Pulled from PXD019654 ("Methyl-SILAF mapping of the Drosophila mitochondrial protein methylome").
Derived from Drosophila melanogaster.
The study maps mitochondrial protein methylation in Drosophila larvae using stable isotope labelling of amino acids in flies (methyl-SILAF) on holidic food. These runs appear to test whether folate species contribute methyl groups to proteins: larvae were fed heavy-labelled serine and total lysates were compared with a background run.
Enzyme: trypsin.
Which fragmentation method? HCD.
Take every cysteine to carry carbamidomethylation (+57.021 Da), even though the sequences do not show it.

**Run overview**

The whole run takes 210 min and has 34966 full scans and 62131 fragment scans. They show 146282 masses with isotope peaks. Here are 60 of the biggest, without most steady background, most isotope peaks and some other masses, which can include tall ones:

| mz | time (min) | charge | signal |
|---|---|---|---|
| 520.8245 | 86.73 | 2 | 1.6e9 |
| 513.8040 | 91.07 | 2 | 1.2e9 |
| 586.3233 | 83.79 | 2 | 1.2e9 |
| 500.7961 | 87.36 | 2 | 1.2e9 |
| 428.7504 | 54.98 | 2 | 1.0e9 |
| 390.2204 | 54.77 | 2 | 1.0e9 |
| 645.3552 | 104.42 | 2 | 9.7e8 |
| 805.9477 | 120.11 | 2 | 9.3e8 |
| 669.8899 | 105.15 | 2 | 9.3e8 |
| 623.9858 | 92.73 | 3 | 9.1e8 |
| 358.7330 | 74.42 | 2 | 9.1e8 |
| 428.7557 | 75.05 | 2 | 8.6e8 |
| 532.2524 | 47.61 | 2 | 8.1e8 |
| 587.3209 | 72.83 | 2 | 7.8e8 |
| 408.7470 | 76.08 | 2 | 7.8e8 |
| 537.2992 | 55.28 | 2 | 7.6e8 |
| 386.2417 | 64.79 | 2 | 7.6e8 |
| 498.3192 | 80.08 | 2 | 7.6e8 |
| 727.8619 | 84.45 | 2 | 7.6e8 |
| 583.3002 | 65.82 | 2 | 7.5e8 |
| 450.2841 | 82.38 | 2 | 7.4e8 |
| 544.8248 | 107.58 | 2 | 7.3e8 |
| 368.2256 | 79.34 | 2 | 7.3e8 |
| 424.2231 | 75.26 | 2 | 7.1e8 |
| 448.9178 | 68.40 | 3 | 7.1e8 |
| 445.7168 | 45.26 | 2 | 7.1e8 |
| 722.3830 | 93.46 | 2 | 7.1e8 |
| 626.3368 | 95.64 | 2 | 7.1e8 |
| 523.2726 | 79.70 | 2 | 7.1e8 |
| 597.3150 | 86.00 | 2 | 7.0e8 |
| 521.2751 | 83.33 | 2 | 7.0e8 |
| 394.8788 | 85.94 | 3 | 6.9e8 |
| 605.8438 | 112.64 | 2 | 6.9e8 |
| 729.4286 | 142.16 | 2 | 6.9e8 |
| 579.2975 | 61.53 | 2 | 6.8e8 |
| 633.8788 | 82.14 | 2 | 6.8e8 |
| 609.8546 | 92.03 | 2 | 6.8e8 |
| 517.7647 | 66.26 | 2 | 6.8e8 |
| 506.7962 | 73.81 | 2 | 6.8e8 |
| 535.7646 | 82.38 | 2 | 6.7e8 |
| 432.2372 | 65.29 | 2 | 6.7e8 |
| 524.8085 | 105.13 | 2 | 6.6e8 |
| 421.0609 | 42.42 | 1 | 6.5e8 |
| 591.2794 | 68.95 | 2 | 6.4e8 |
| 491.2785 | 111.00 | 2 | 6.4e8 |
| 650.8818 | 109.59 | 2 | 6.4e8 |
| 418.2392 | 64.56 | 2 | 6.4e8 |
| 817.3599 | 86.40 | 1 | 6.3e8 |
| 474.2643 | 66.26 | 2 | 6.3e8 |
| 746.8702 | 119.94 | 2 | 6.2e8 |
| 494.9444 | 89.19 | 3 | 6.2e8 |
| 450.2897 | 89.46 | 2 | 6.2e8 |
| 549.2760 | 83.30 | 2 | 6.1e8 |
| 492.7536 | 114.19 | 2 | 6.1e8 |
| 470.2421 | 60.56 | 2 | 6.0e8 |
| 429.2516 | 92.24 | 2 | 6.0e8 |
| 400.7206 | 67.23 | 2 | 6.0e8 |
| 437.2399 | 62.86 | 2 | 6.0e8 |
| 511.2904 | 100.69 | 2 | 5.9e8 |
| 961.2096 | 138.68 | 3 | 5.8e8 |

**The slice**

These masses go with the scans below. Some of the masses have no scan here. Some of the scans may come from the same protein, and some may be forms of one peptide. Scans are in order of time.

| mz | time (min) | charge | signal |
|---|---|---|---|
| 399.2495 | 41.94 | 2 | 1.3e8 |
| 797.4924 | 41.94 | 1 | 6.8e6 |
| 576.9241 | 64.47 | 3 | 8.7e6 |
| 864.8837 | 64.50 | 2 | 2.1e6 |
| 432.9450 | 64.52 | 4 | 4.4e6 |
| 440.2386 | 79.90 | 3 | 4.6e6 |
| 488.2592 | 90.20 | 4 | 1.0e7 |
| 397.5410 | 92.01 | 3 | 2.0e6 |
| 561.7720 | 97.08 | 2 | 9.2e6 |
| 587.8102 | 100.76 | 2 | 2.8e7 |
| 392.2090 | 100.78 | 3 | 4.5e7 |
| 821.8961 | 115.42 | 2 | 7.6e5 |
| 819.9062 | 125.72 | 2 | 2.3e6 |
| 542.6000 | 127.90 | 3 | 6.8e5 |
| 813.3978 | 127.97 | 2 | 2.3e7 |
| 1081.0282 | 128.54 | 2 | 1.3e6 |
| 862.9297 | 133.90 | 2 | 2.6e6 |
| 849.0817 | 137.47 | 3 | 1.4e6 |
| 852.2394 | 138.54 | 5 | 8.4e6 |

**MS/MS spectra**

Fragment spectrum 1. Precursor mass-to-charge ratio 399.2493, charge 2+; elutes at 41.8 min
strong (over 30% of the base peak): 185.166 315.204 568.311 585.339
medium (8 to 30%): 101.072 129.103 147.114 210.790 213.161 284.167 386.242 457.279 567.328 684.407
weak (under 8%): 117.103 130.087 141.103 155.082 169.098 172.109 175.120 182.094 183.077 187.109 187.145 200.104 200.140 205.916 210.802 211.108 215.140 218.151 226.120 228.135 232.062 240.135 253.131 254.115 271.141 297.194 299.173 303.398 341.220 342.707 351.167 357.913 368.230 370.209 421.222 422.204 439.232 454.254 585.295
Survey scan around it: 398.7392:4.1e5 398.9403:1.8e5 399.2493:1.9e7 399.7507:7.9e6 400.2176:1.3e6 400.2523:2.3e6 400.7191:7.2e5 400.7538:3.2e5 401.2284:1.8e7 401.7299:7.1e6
Peak identities: 147.114 is y_1 +K, 218.151 is y_2 +A, 315.204 is y_3 +P, 386.242 is y_4 +A, 457.279 is y_5 +A, 585.339 is y_6 +Q, 684.407 is y_7 +V, 342.707 is y_7²⁺, 213.161 is b_2 +LV, 341.220 is b_3 +Q, 129.103 is y_1-H2O, 130.087 is y_1-NH3, 200.140 is y_2-H2O, 297.194 is y_3-H2O, 368.230 is y_4-H2O, 568.311 is y_6-NH3, 185.166 is a_2, 141.103 is AP-CO internal, 169.098 is AP internal, 172.109 is QA-CO internal, 200.104 is QA internal, 228.135 is VQ internal, 240.135 is AAP internal, 271.141 is QAA internal, 299.173 is VQA internal, 370.209 is VQAA internal, 101.072 is immonium Q
Best match: LVQAAPAK
How sure: 0.99

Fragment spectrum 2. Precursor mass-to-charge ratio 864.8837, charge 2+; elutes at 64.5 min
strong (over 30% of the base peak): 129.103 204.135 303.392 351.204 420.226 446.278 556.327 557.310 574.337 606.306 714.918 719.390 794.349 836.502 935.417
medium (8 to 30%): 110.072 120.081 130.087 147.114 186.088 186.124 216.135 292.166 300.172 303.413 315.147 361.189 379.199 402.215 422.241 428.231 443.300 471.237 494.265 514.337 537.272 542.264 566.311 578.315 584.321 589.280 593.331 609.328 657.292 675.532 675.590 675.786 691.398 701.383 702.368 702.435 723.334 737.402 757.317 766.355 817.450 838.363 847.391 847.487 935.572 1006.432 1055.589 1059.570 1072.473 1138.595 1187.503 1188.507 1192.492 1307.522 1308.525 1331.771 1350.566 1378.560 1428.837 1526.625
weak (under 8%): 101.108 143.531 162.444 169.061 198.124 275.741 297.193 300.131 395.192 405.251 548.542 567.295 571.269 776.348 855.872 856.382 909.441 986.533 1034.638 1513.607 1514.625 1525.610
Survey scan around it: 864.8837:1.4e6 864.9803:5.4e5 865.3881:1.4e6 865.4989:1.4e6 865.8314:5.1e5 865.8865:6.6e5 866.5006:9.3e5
Peak identities: 147.114 is y_1 +K, 204.135 is y_2 +G, 351.204 is y_3 +F, 422.241 is y_4 +A, 537.272 is y_5 +D, 723.334 is y_7 +GE, 838.363 is y_8 +D, 935.417 is y_9 +P, 1072.473 is y_10 +H, 1187.503 is y_11 +D, 1350.566 is y_12 +Y, 675.786 is y_12²⁺, 757.317 is y_13²⁺ +Y, 216.135 is b_2 +SK, 379.199 is b_3 +Y, 542.264 is b_4 +Y, 657.292 is b_5 +D, 794.349 is b_6 +H, 1006.432 is b_8 +PD, 1192.492 is b_10 +GE, 1307.522 is b_11 +D, 1378.560 is b_12 +A, 129.103 is y_1-H2O, 130.087 is y_1-NH3, 186.124 is y_2-H2O, 198.124 is b_2-H2O, 361.189 is b_3-H2O, 766.355 is a_6, 855.872 is precursor-H2O²⁺, 101.108 is immonium K, 110.072 is immonium H, 120.081 is immonium F, 1188.507 is y_11+i, 1308.525 is b_11+i
Best match: SKYYDHPDGEDAFGK
How sure: 0.99
Likely interfering peptide: NANPPAEVVPPQAPAKK, charge 2, m/z 864.48; its peaks: 186.088 is b_2, 300.131 is b_3, 443.300 is y_4, 514.337 is y_5, 836.502 is y_8, 935.572 is y_9, 1034.638 is y_10, 1331.771 is y_13, 1428.837 is y_14

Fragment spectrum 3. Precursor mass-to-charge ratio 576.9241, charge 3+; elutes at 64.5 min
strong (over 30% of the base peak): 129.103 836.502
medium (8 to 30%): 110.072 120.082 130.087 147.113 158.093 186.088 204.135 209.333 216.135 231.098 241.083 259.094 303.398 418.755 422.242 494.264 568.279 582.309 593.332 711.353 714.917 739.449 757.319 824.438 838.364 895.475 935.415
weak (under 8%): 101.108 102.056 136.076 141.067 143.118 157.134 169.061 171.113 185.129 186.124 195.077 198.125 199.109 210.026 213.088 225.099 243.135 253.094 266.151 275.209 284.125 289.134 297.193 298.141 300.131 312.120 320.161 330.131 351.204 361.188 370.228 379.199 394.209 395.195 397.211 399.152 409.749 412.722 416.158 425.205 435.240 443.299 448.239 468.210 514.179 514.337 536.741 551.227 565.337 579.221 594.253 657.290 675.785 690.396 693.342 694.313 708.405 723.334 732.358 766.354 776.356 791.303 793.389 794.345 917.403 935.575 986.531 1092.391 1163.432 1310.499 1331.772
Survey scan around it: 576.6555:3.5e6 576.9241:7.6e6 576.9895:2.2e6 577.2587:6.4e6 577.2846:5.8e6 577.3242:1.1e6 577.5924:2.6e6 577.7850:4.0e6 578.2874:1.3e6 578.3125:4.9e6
Same neutral mass as scan 2, at another charge and at about the same time. Shared peaks include scan 2's y_2, y_3, y_4, y_7, y_8, y_9, y_12²⁺ and y_13²⁺.
Peak identities: 147.113 is y_1 +K, 204.135 is y_2 +G, 351.204 is y_3 +F, 422.242 is y_4 +A, 723.334 is y_7 +GED, 838.364 is y_8 +D, 935.415 is y_9 +P, 468.210 is y_9²⁺, 536.741 is y_10²⁺ +H, 594.253 is y_11²⁺ +D, 675.785 is y_12²⁺ +Y, 757.319 is y_13²⁺ +Y, 216.135 is b_2 +SK, 379.199 is b_3 +Y, 657.290 is b_5 +YD, 794.345 is b_6 +H, 129.103 is y_1-H2O, 130.087 is y_1-NH3, 186.124 is y_2-H2O, 917.403 is y_9-H2O, 198.125 is b_2-H2O, 199.109 is b_2-NH3, 361.188 is b_3-H2O, 766.354 is a_6, 399.152 is PDGE internal, 416.158 is YDH internal, 514.179 is PDGED internal, 579.221 is YYDH internal, 101.108 is immonium K, 102.056 is immonium E, 110.072 is immonium H, 120.082 is immonium F, 136.076 is immonium Y
Best match: SKYYDHPDGEDAFGK
How sure: 0.99
Likely interfering peptide: NANPPAEVVPPQAPAKK, charge 3, m/z 576.66; its peaks: 186.088 is b_2, 275.209 is y_2, 300.131 is b_3, 443.299 is y_4, 514.337 is y_5, 739.449 is y_7, 793.389 is b_8, 836.502 is y_8, 935.575 is y_9, 1331.772 is y_13

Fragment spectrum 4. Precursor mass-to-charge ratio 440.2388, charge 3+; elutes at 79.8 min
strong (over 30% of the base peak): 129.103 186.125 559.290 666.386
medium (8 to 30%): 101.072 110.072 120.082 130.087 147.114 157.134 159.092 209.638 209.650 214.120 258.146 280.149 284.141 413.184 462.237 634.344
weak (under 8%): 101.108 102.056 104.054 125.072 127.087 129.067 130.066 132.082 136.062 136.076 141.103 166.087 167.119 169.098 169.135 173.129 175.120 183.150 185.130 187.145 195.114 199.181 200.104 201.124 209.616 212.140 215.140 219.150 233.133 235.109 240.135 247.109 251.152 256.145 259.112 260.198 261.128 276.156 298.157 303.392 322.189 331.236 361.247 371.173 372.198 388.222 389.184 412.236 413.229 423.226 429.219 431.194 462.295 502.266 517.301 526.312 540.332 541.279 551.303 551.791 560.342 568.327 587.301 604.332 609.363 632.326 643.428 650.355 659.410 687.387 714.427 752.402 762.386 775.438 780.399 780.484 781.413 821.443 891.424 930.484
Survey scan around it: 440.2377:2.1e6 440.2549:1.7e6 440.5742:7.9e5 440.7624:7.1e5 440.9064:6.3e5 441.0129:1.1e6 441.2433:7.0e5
Peak identities: 147.114 is y_1 +K, 276.156 is y_2 +E, 462.237 is y_3 +W, 559.290 is y_4 +P, 280.149 is y_4²⁺, 687.387 is y_5 +K, 930.484 is y_7 +GW, 195.114 is b_3²⁺ +KM[Oxidation]L, 632.326 is b_5 +GW, 129.103 is y_1-H2O, 130.087 is y_1-NH3, 258.146 is y_2-H2O, 541.279 is y_4-H2O, 212.140 is b_2-CH4SO, 259.112 is b_2-NH3, 372.198 is b_3-NH3, 429.219 is b_4-NH3, 568.327 is b_5-CH4SO, 101.108 is a_1, 604.332 is a_5, 412.236 is WKP internal, 413.184 is PWE internal, 102.056 is immonium E, 104.054 is immonium M, 159.092 is immonium W
Best match: KM[Oxidation]LGWKPWEK
How sure: 0.99

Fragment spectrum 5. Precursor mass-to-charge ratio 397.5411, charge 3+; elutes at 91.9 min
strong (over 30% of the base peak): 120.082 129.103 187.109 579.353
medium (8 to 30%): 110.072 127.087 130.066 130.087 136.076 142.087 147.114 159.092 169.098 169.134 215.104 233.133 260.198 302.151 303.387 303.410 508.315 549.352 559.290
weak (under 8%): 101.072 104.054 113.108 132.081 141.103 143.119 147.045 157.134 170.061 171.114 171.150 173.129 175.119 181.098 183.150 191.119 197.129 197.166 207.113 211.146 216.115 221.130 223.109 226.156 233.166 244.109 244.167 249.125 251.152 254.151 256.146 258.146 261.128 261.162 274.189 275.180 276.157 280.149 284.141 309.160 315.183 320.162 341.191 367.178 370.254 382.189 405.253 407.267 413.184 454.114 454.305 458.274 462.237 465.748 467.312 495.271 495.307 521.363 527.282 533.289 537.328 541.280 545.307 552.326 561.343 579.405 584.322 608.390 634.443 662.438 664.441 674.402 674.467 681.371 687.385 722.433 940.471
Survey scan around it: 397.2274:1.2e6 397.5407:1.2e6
Relative to scan 4, the neutral mass is about 128.09 Da lighter. Shared peaks include that scan's y_1, y_2, y_3, y_4, y_4²⁺ and y_5.
Peak identities: 147.114 is y_1 +K, 276.157 is y_2 +E, 462.237 is y_3 +W, 559.290 is y_4 +P, 280.149 is y_4²⁺, 687.385 is y_5 +K, 465.748 is y_7²⁺ +GW, 261.128 is b_2 +M[Oxidation]L, 129.103 is y_1-H2O, 130.087 is y_1-NH3, 258.146 is y_2-H2O, 223.109 is y_3-NH3²⁺, 541.280 is y_4-H2O, 197.129 is b_2-CH4SO, 254.151 is b_3-CH4SO, 233.133 is a_2, 104.054 is immonium M, 159.092 is immonium W
Best match: M[Oxidation]LGWKPWEK
How sure: 0.99

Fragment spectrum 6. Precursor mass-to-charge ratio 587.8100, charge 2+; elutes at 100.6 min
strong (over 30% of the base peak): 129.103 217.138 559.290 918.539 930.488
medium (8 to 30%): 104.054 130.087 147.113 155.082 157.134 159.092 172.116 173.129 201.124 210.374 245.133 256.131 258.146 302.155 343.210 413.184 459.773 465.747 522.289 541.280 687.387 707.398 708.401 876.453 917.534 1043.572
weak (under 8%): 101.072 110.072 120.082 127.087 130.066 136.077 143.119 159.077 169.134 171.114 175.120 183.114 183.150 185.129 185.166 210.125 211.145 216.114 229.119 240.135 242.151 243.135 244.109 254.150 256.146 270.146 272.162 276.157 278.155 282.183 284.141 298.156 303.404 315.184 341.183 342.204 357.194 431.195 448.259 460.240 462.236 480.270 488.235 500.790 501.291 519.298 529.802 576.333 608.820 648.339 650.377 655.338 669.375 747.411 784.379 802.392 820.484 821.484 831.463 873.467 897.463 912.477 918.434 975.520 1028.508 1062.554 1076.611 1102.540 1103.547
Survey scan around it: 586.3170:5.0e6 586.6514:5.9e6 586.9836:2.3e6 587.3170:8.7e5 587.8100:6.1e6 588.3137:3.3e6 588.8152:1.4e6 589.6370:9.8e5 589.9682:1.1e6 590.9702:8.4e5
Compared with scan 5, this peptide measures about 16.00 Da lighter. The peaks in common include that scan's y_1, y_2, y_3, y_4, y_5 and y_7²⁺. Moved by the same mass: that scan's b_2 to 245.133.
Peak identities: 147.113 is y_1 +K, 276.157 is y_2 +E, 462.236 is y_3 +W, 559.290 is y_4 +P, 687.387 is y_5 +K, 873.467 is y_6 +W, 930.488 is y_7 +G, 465.747 is y_7²⁺, 1043.572 is y_8 +L, 522.289 is y_8²⁺, 245.133 is b_2 +ML, 302.155 is b_3 +G, 488.235 is b_4 +W, 357.194 is b_6²⁺ +KP, 1028.508 is b_8 +WE, 129.103 is y_1-H2O, 130.087 is y_1-NH3, 258.146 is y_2-H2O, 541.280 is y_4-H2O, 669.375 is y_5-H2O, 912.477 is y_7-H2O, 284.141 is b_3-H2O, 217.138 is a_2, 460.240 is a_4, 143.119 is LG-CO internal, 171.114 is LG internal, 216.114 is GW-CO internal, 244.109 is GW internal, 315.184 is WK internal, 413.184 is PWE internal, 104.054 is immonium M, 159.092 is immonium W
Best match: MLGWKPWEK
How sure: 0.99

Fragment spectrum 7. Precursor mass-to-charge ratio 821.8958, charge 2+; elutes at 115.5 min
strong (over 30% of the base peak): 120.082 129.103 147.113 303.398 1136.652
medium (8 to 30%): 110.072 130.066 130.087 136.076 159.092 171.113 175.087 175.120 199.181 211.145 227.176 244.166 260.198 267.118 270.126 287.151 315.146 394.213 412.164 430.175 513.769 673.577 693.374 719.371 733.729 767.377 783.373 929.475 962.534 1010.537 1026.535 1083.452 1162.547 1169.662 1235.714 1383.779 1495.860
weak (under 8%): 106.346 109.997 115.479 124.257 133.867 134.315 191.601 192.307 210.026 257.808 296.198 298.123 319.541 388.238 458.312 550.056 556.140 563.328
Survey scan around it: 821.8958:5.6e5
Peak identities: 147.113 is y_1 +K, 244.166 is y_2 +P, 929.475 is y_8, 1026.535 is y_9 +P, 513.769 is y_9²⁺, 315.146 is b_2 +QW, 430.175 is b_3 +D, 129.103 is y_1-H2O, 130.087 is y_1-NH3, 962.534 is y_9-CH4SO, 298.123 is b_2-NH3, 412.164 is b_3-H2O, 287.151 is a_2, 394.213 is PPAQ internal, 159.092 is immonium W
Best match: QWDWPPAQIM[Oxidation]EPK with an M+1 precursor
How sure: 0.98

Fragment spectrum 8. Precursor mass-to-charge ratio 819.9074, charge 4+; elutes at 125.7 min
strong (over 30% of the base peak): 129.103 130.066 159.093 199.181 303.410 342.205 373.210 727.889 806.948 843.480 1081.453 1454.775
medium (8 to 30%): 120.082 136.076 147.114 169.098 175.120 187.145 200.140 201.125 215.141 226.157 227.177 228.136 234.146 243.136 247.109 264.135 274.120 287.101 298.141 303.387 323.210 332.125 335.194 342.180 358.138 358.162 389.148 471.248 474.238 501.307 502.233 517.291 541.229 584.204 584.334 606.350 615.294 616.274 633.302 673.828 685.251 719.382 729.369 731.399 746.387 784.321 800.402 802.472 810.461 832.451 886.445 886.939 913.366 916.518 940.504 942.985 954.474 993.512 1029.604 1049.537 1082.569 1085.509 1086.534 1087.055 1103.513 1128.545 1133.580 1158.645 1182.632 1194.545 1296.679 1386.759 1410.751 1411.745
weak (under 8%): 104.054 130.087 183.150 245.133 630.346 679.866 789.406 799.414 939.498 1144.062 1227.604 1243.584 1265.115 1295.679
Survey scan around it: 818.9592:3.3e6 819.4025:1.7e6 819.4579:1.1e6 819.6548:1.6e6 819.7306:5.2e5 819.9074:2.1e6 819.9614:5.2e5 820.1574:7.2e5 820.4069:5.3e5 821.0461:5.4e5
Peak identities: 373.210 is y_3 +PKE, 501.307 is y_4 +K, 630.346 is y_5 +E, 731.399 is y_6 +T, 832.451 is y_7 +T, 1454.775 is y_12, 727.889 is y_12²⁺, 886.445 is y_15²⁺ +MAD, 942.985 is y_16²⁺ +I, 993.512 is y_17²⁺ +T, 1086.534 is y_18²⁺ +W, 1144.062 is y_19²⁺ +D, 1265.115 is y_22²⁺ +AGN, 633.302 is b_6, 746.387 is b_7 +I, 1103.513 is b_11, 130.066 is y_2-NH3²⁺, 719.382 is y_12-NH3²⁺, 274.120 is b_2-H2O, 332.125 is b_3-NH3, 389.148 is b_4-NH3, 502.233 is b_5-NH3, 615.294 is b_6-H2O, 616.274 is b_6-NH3, 729.369 is b_7-NH3, 799.414 is b_8-H2O, 800.402 is b_8-NH3, 1085.509 is b_11-H2O, 264.135 is a_2, 228.136 is GGL internal, 287.101 is GND internal, 323.210 is PPK internal, 342.180 is GGLN internal, 358.138 is AGND internal, 104.054 is immonium M, 136.076 is immonium Y, 159.093 is immonium W, 886.939 is y_15²⁺+i
Best match: QYGGLNIAGNDWTIMADPPKNWTTEKPKE with an M+2 precursor
How sure: 0.90

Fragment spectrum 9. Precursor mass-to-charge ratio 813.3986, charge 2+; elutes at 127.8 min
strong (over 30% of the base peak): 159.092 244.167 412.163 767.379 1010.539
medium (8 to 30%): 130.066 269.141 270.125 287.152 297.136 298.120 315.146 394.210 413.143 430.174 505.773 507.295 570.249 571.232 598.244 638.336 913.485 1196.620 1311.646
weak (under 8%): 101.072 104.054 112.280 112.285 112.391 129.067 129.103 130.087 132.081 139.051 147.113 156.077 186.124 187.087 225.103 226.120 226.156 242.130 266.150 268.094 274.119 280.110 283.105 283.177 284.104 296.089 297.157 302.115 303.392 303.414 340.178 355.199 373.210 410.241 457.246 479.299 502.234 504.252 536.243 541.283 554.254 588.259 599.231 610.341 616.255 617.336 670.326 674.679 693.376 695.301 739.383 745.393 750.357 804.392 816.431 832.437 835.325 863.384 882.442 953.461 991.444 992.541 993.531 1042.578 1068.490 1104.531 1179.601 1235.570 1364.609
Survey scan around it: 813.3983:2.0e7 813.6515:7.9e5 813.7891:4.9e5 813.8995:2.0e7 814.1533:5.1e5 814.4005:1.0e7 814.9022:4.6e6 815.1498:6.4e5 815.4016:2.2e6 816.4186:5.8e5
Peak identities: 147.113 is y_1 +K, 244.167 is y_2 +P, 373.210 is y_3 +E, 504.252 is y_4 +M, 617.336 is y_5 +I, 745.393 is y_6 +Q, 816.431 is y_7 +A, 913.485 is y_8 +P, 457.246 is y_8²⁺, 1010.539 is y_9 +P, 505.773 is y_9²⁺, 1196.620 is y_10 +W, 1311.646 is y_11 +D, 315.146 is b_2 +QW, 430.174 is b_3 +D, 616.255 is b_4 +W, 129.103 is y_1-H2O, 130.087 is y_1-NH3, 226.156 is y_2-H2O, 355.199 is y_3-H2O, 1179.601 is y_10-NH3, 297.136 is b_2-H2O, 298.120 is b_2-NH3, 412.163 is b_3-H2O, 413.143 is b_3-NH3, 598.244 is b_4-H2O, 599.231 is b_4-NH3, 695.301 is b_5-H2O, 863.384 is b_7-H2O, 991.444 is b_8-H2O, 1104.531 is b_9-H2O, 1235.570 is b_10-H2O, 1364.609 is b_11-H2O, 101.072 is a_1, 287.152 is a_2, 588.259 is a_4, 804.392 is precursor-H2O²⁺, 266.150 is PPA internal, 274.119 is WD-CO internal, 297.157 is PAQ internal, 302.115 is WD internal, 394.210 is PPAQ internal, 410.241 is PAQI internal, 502.234 is QIME internal, 507.295 is PPAQI internal, 541.283 is PAQIM internal, 638.336 is PPAQIM internal, 670.326 is PAQIME internal, 104.054 is immonium M, 159.092 is immonium W
Best match: QWDWPPAQIMEPK
How sure: 0.99

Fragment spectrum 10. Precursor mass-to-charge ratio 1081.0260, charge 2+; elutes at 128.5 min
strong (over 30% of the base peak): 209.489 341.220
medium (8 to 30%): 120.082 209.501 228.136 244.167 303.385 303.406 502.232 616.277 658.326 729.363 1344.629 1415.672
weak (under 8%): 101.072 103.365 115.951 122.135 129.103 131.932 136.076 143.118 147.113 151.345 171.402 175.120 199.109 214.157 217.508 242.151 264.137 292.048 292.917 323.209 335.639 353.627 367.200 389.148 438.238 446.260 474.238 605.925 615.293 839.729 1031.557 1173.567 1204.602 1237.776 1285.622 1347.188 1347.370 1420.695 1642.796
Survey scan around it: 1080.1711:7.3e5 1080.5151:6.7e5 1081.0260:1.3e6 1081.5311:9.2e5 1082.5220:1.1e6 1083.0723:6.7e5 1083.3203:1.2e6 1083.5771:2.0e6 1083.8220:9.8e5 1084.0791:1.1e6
Peak identities: 147.113 is y_1 +K, 244.167 is y_2 +P, 341.220 is y_3 +P, 658.326 is y_6 +MAD, 1173.567 is y_10, 1344.629 is y_12 +GN, 1415.672 is y_13 +A, 1642.796 is y_15 +NI, 129.103 is y_1-H2O, 323.209 is y_3-H2O, 438.238 is y_4-H2O, 389.148 is b_4-NH3, 502.232 is b_5-NH3, 615.293 is b_6-H2O, 616.277 is b_6-NH3, 729.363 is b_7-NH3, 101.072 is a_1, 264.137 is a_2, 228.136 is GGL internal, 242.151 is IAG internal, 136.076 is immonium Y
Best match: QYGGLNIAGNDWTIMADPPK
How sure: 0.90

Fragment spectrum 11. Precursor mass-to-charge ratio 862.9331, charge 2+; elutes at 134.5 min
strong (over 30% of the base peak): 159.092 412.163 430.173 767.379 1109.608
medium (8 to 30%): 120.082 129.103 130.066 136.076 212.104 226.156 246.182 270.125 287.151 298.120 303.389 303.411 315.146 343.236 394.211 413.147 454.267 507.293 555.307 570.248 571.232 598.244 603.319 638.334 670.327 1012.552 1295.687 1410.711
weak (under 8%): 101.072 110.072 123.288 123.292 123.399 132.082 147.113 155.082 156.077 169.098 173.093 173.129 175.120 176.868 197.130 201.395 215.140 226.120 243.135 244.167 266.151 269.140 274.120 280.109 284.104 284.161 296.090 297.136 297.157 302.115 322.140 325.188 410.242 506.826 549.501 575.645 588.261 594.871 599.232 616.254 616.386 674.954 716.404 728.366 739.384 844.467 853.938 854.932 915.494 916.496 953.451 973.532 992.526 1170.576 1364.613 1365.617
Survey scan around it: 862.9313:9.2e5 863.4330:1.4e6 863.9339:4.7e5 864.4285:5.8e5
Compared with scan 9, this peptide measures about 99.07 Da heavier. The peaks in common include that scan's b_2, b_3 and b_4. Moved by the same mass: scan 9's y_1 to 246.182 (y_2 here), y_2 to 343.236 (y_3 here), y_4 to 603.319 (y_5 here), y_5 to 716.404 (y_6 here), y_6 to 844.467 (y_7 here).
Peak identities: 246.182 is y_2 +KV, 343.236 is y_3 +P, 603.319 is y_5 +ME, 716.404 is y_6 +I, 844.467 is y_7 +Q, 915.494 is y_8 +A, 1012.552 is y_9 +P, 1109.608 is y_10 +P, 555.307 is y_10²⁺, 1295.687 is y_11 +W, 1410.711 is y_12 +D, 315.146 is b_2 +QW, 430.173 is b_3 +D, 616.254 is b_4 +W, 454.267 is y_4-H2O, 297.136 is b_2-H2O, 298.120 is b_2-NH3, 412.163 is b_3-H2O, 413.147 is b_3-NH3, 598.244 is b_4-H2O, 599.232 is b_4-NH3, 1364.613 is b_11-H2O, 101.072 is a_1, 287.151 is a_2, 588.261 is a_4, 169.098 is PA internal, 226.156 is PK internal, 266.151 is PPA internal, 274.120 is WD-CO internal, 297.157 is PAQ internal, 302.115 is WD internal, 394.211 is PPAQ internal, 410.242 is PAQI internal, 507.293 is PPAQI internal, 638.334 is PPAQIM internal, 670.327 is PAQIME internal, 159.092 is immonium W, 916.496 is y_8+i, 1365.617 is b_11-H2O+i
Best match: QWDWPPAQIMEPKV
How sure: 0.99

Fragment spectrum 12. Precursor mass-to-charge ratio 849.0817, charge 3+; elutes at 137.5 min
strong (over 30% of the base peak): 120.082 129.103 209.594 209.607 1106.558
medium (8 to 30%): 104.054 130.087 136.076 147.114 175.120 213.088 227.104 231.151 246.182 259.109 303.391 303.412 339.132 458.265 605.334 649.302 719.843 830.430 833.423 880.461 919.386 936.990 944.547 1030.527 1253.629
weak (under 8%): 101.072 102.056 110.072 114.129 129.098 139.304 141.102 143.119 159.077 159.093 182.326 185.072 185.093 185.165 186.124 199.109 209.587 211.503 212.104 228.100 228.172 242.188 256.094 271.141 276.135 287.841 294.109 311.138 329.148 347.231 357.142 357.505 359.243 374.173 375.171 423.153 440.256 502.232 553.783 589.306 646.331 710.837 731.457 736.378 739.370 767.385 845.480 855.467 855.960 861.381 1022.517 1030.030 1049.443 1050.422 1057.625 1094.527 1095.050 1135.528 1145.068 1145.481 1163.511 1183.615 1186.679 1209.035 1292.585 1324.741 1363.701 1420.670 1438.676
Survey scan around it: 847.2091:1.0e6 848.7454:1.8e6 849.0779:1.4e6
Peak identities: none
Best match: unknown

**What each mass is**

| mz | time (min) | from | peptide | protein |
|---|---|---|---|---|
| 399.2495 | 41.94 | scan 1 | LVQAAPAK | ND-13B |
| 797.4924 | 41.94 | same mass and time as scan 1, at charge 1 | LVQAAPAK | ND-13B |
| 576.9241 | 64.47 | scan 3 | SKYYDHPDGEDAFGK | ND-B14.7 |
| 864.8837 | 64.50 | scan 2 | SKYYDHPDGEDAFGK | ND-B14.7 |
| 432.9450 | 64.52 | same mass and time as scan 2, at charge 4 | SKYYDHPDGEDAFGK | ND-B14.7 |
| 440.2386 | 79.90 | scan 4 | KM[Oxidation]LGWKPWEK | ND-13B |
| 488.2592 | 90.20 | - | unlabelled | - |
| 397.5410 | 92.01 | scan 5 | M[Oxidation]LGWKPWEK | ND-13B |
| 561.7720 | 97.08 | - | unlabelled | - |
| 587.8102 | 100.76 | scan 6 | MLGWKPWEK | ND-13B |
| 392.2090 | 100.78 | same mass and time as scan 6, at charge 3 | MLGWKPWEK | ND-13B |
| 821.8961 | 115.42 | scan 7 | QWDWPPAQIM[Oxidation]EPK with an M+1 precursor | ND-13B |
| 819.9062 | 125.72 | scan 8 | QYGGLNIAGNDWTIMADPPKNWTTEKPKE with an M+2 precursor | ND-B14.7 |
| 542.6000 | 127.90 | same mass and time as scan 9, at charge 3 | QWDWPPAQIMEPK | ND-13B |
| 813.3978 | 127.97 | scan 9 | QWDWPPAQIMEPK | ND-13B |
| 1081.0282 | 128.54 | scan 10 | QYGGLNIAGNDWTIMADPPK | ND-B14.7 |
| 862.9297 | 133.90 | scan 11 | QWDWPPAQIMEPKV | ND-13B |
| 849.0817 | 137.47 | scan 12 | unlabelled | - |
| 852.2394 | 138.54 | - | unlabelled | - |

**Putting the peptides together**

- Scans 1, 4, 5, 6, 7, 9 and 11: 5 peptides of NADH dehydrogenase (Ubiquinone) 13 kDa B subunit (ND-13B, Q9VTB4). These scans cover residues 93-124 of its 124 residues.
- Scans 2, 3, 8 and 10: 3 peptides of NADH dehydrogenase [ubiquinone] 1 alpha subcomplex subunit 11 (ND-B14.7, Q7JYH3). These scans cover residues 6-20 and 142-170 of its 170 residues.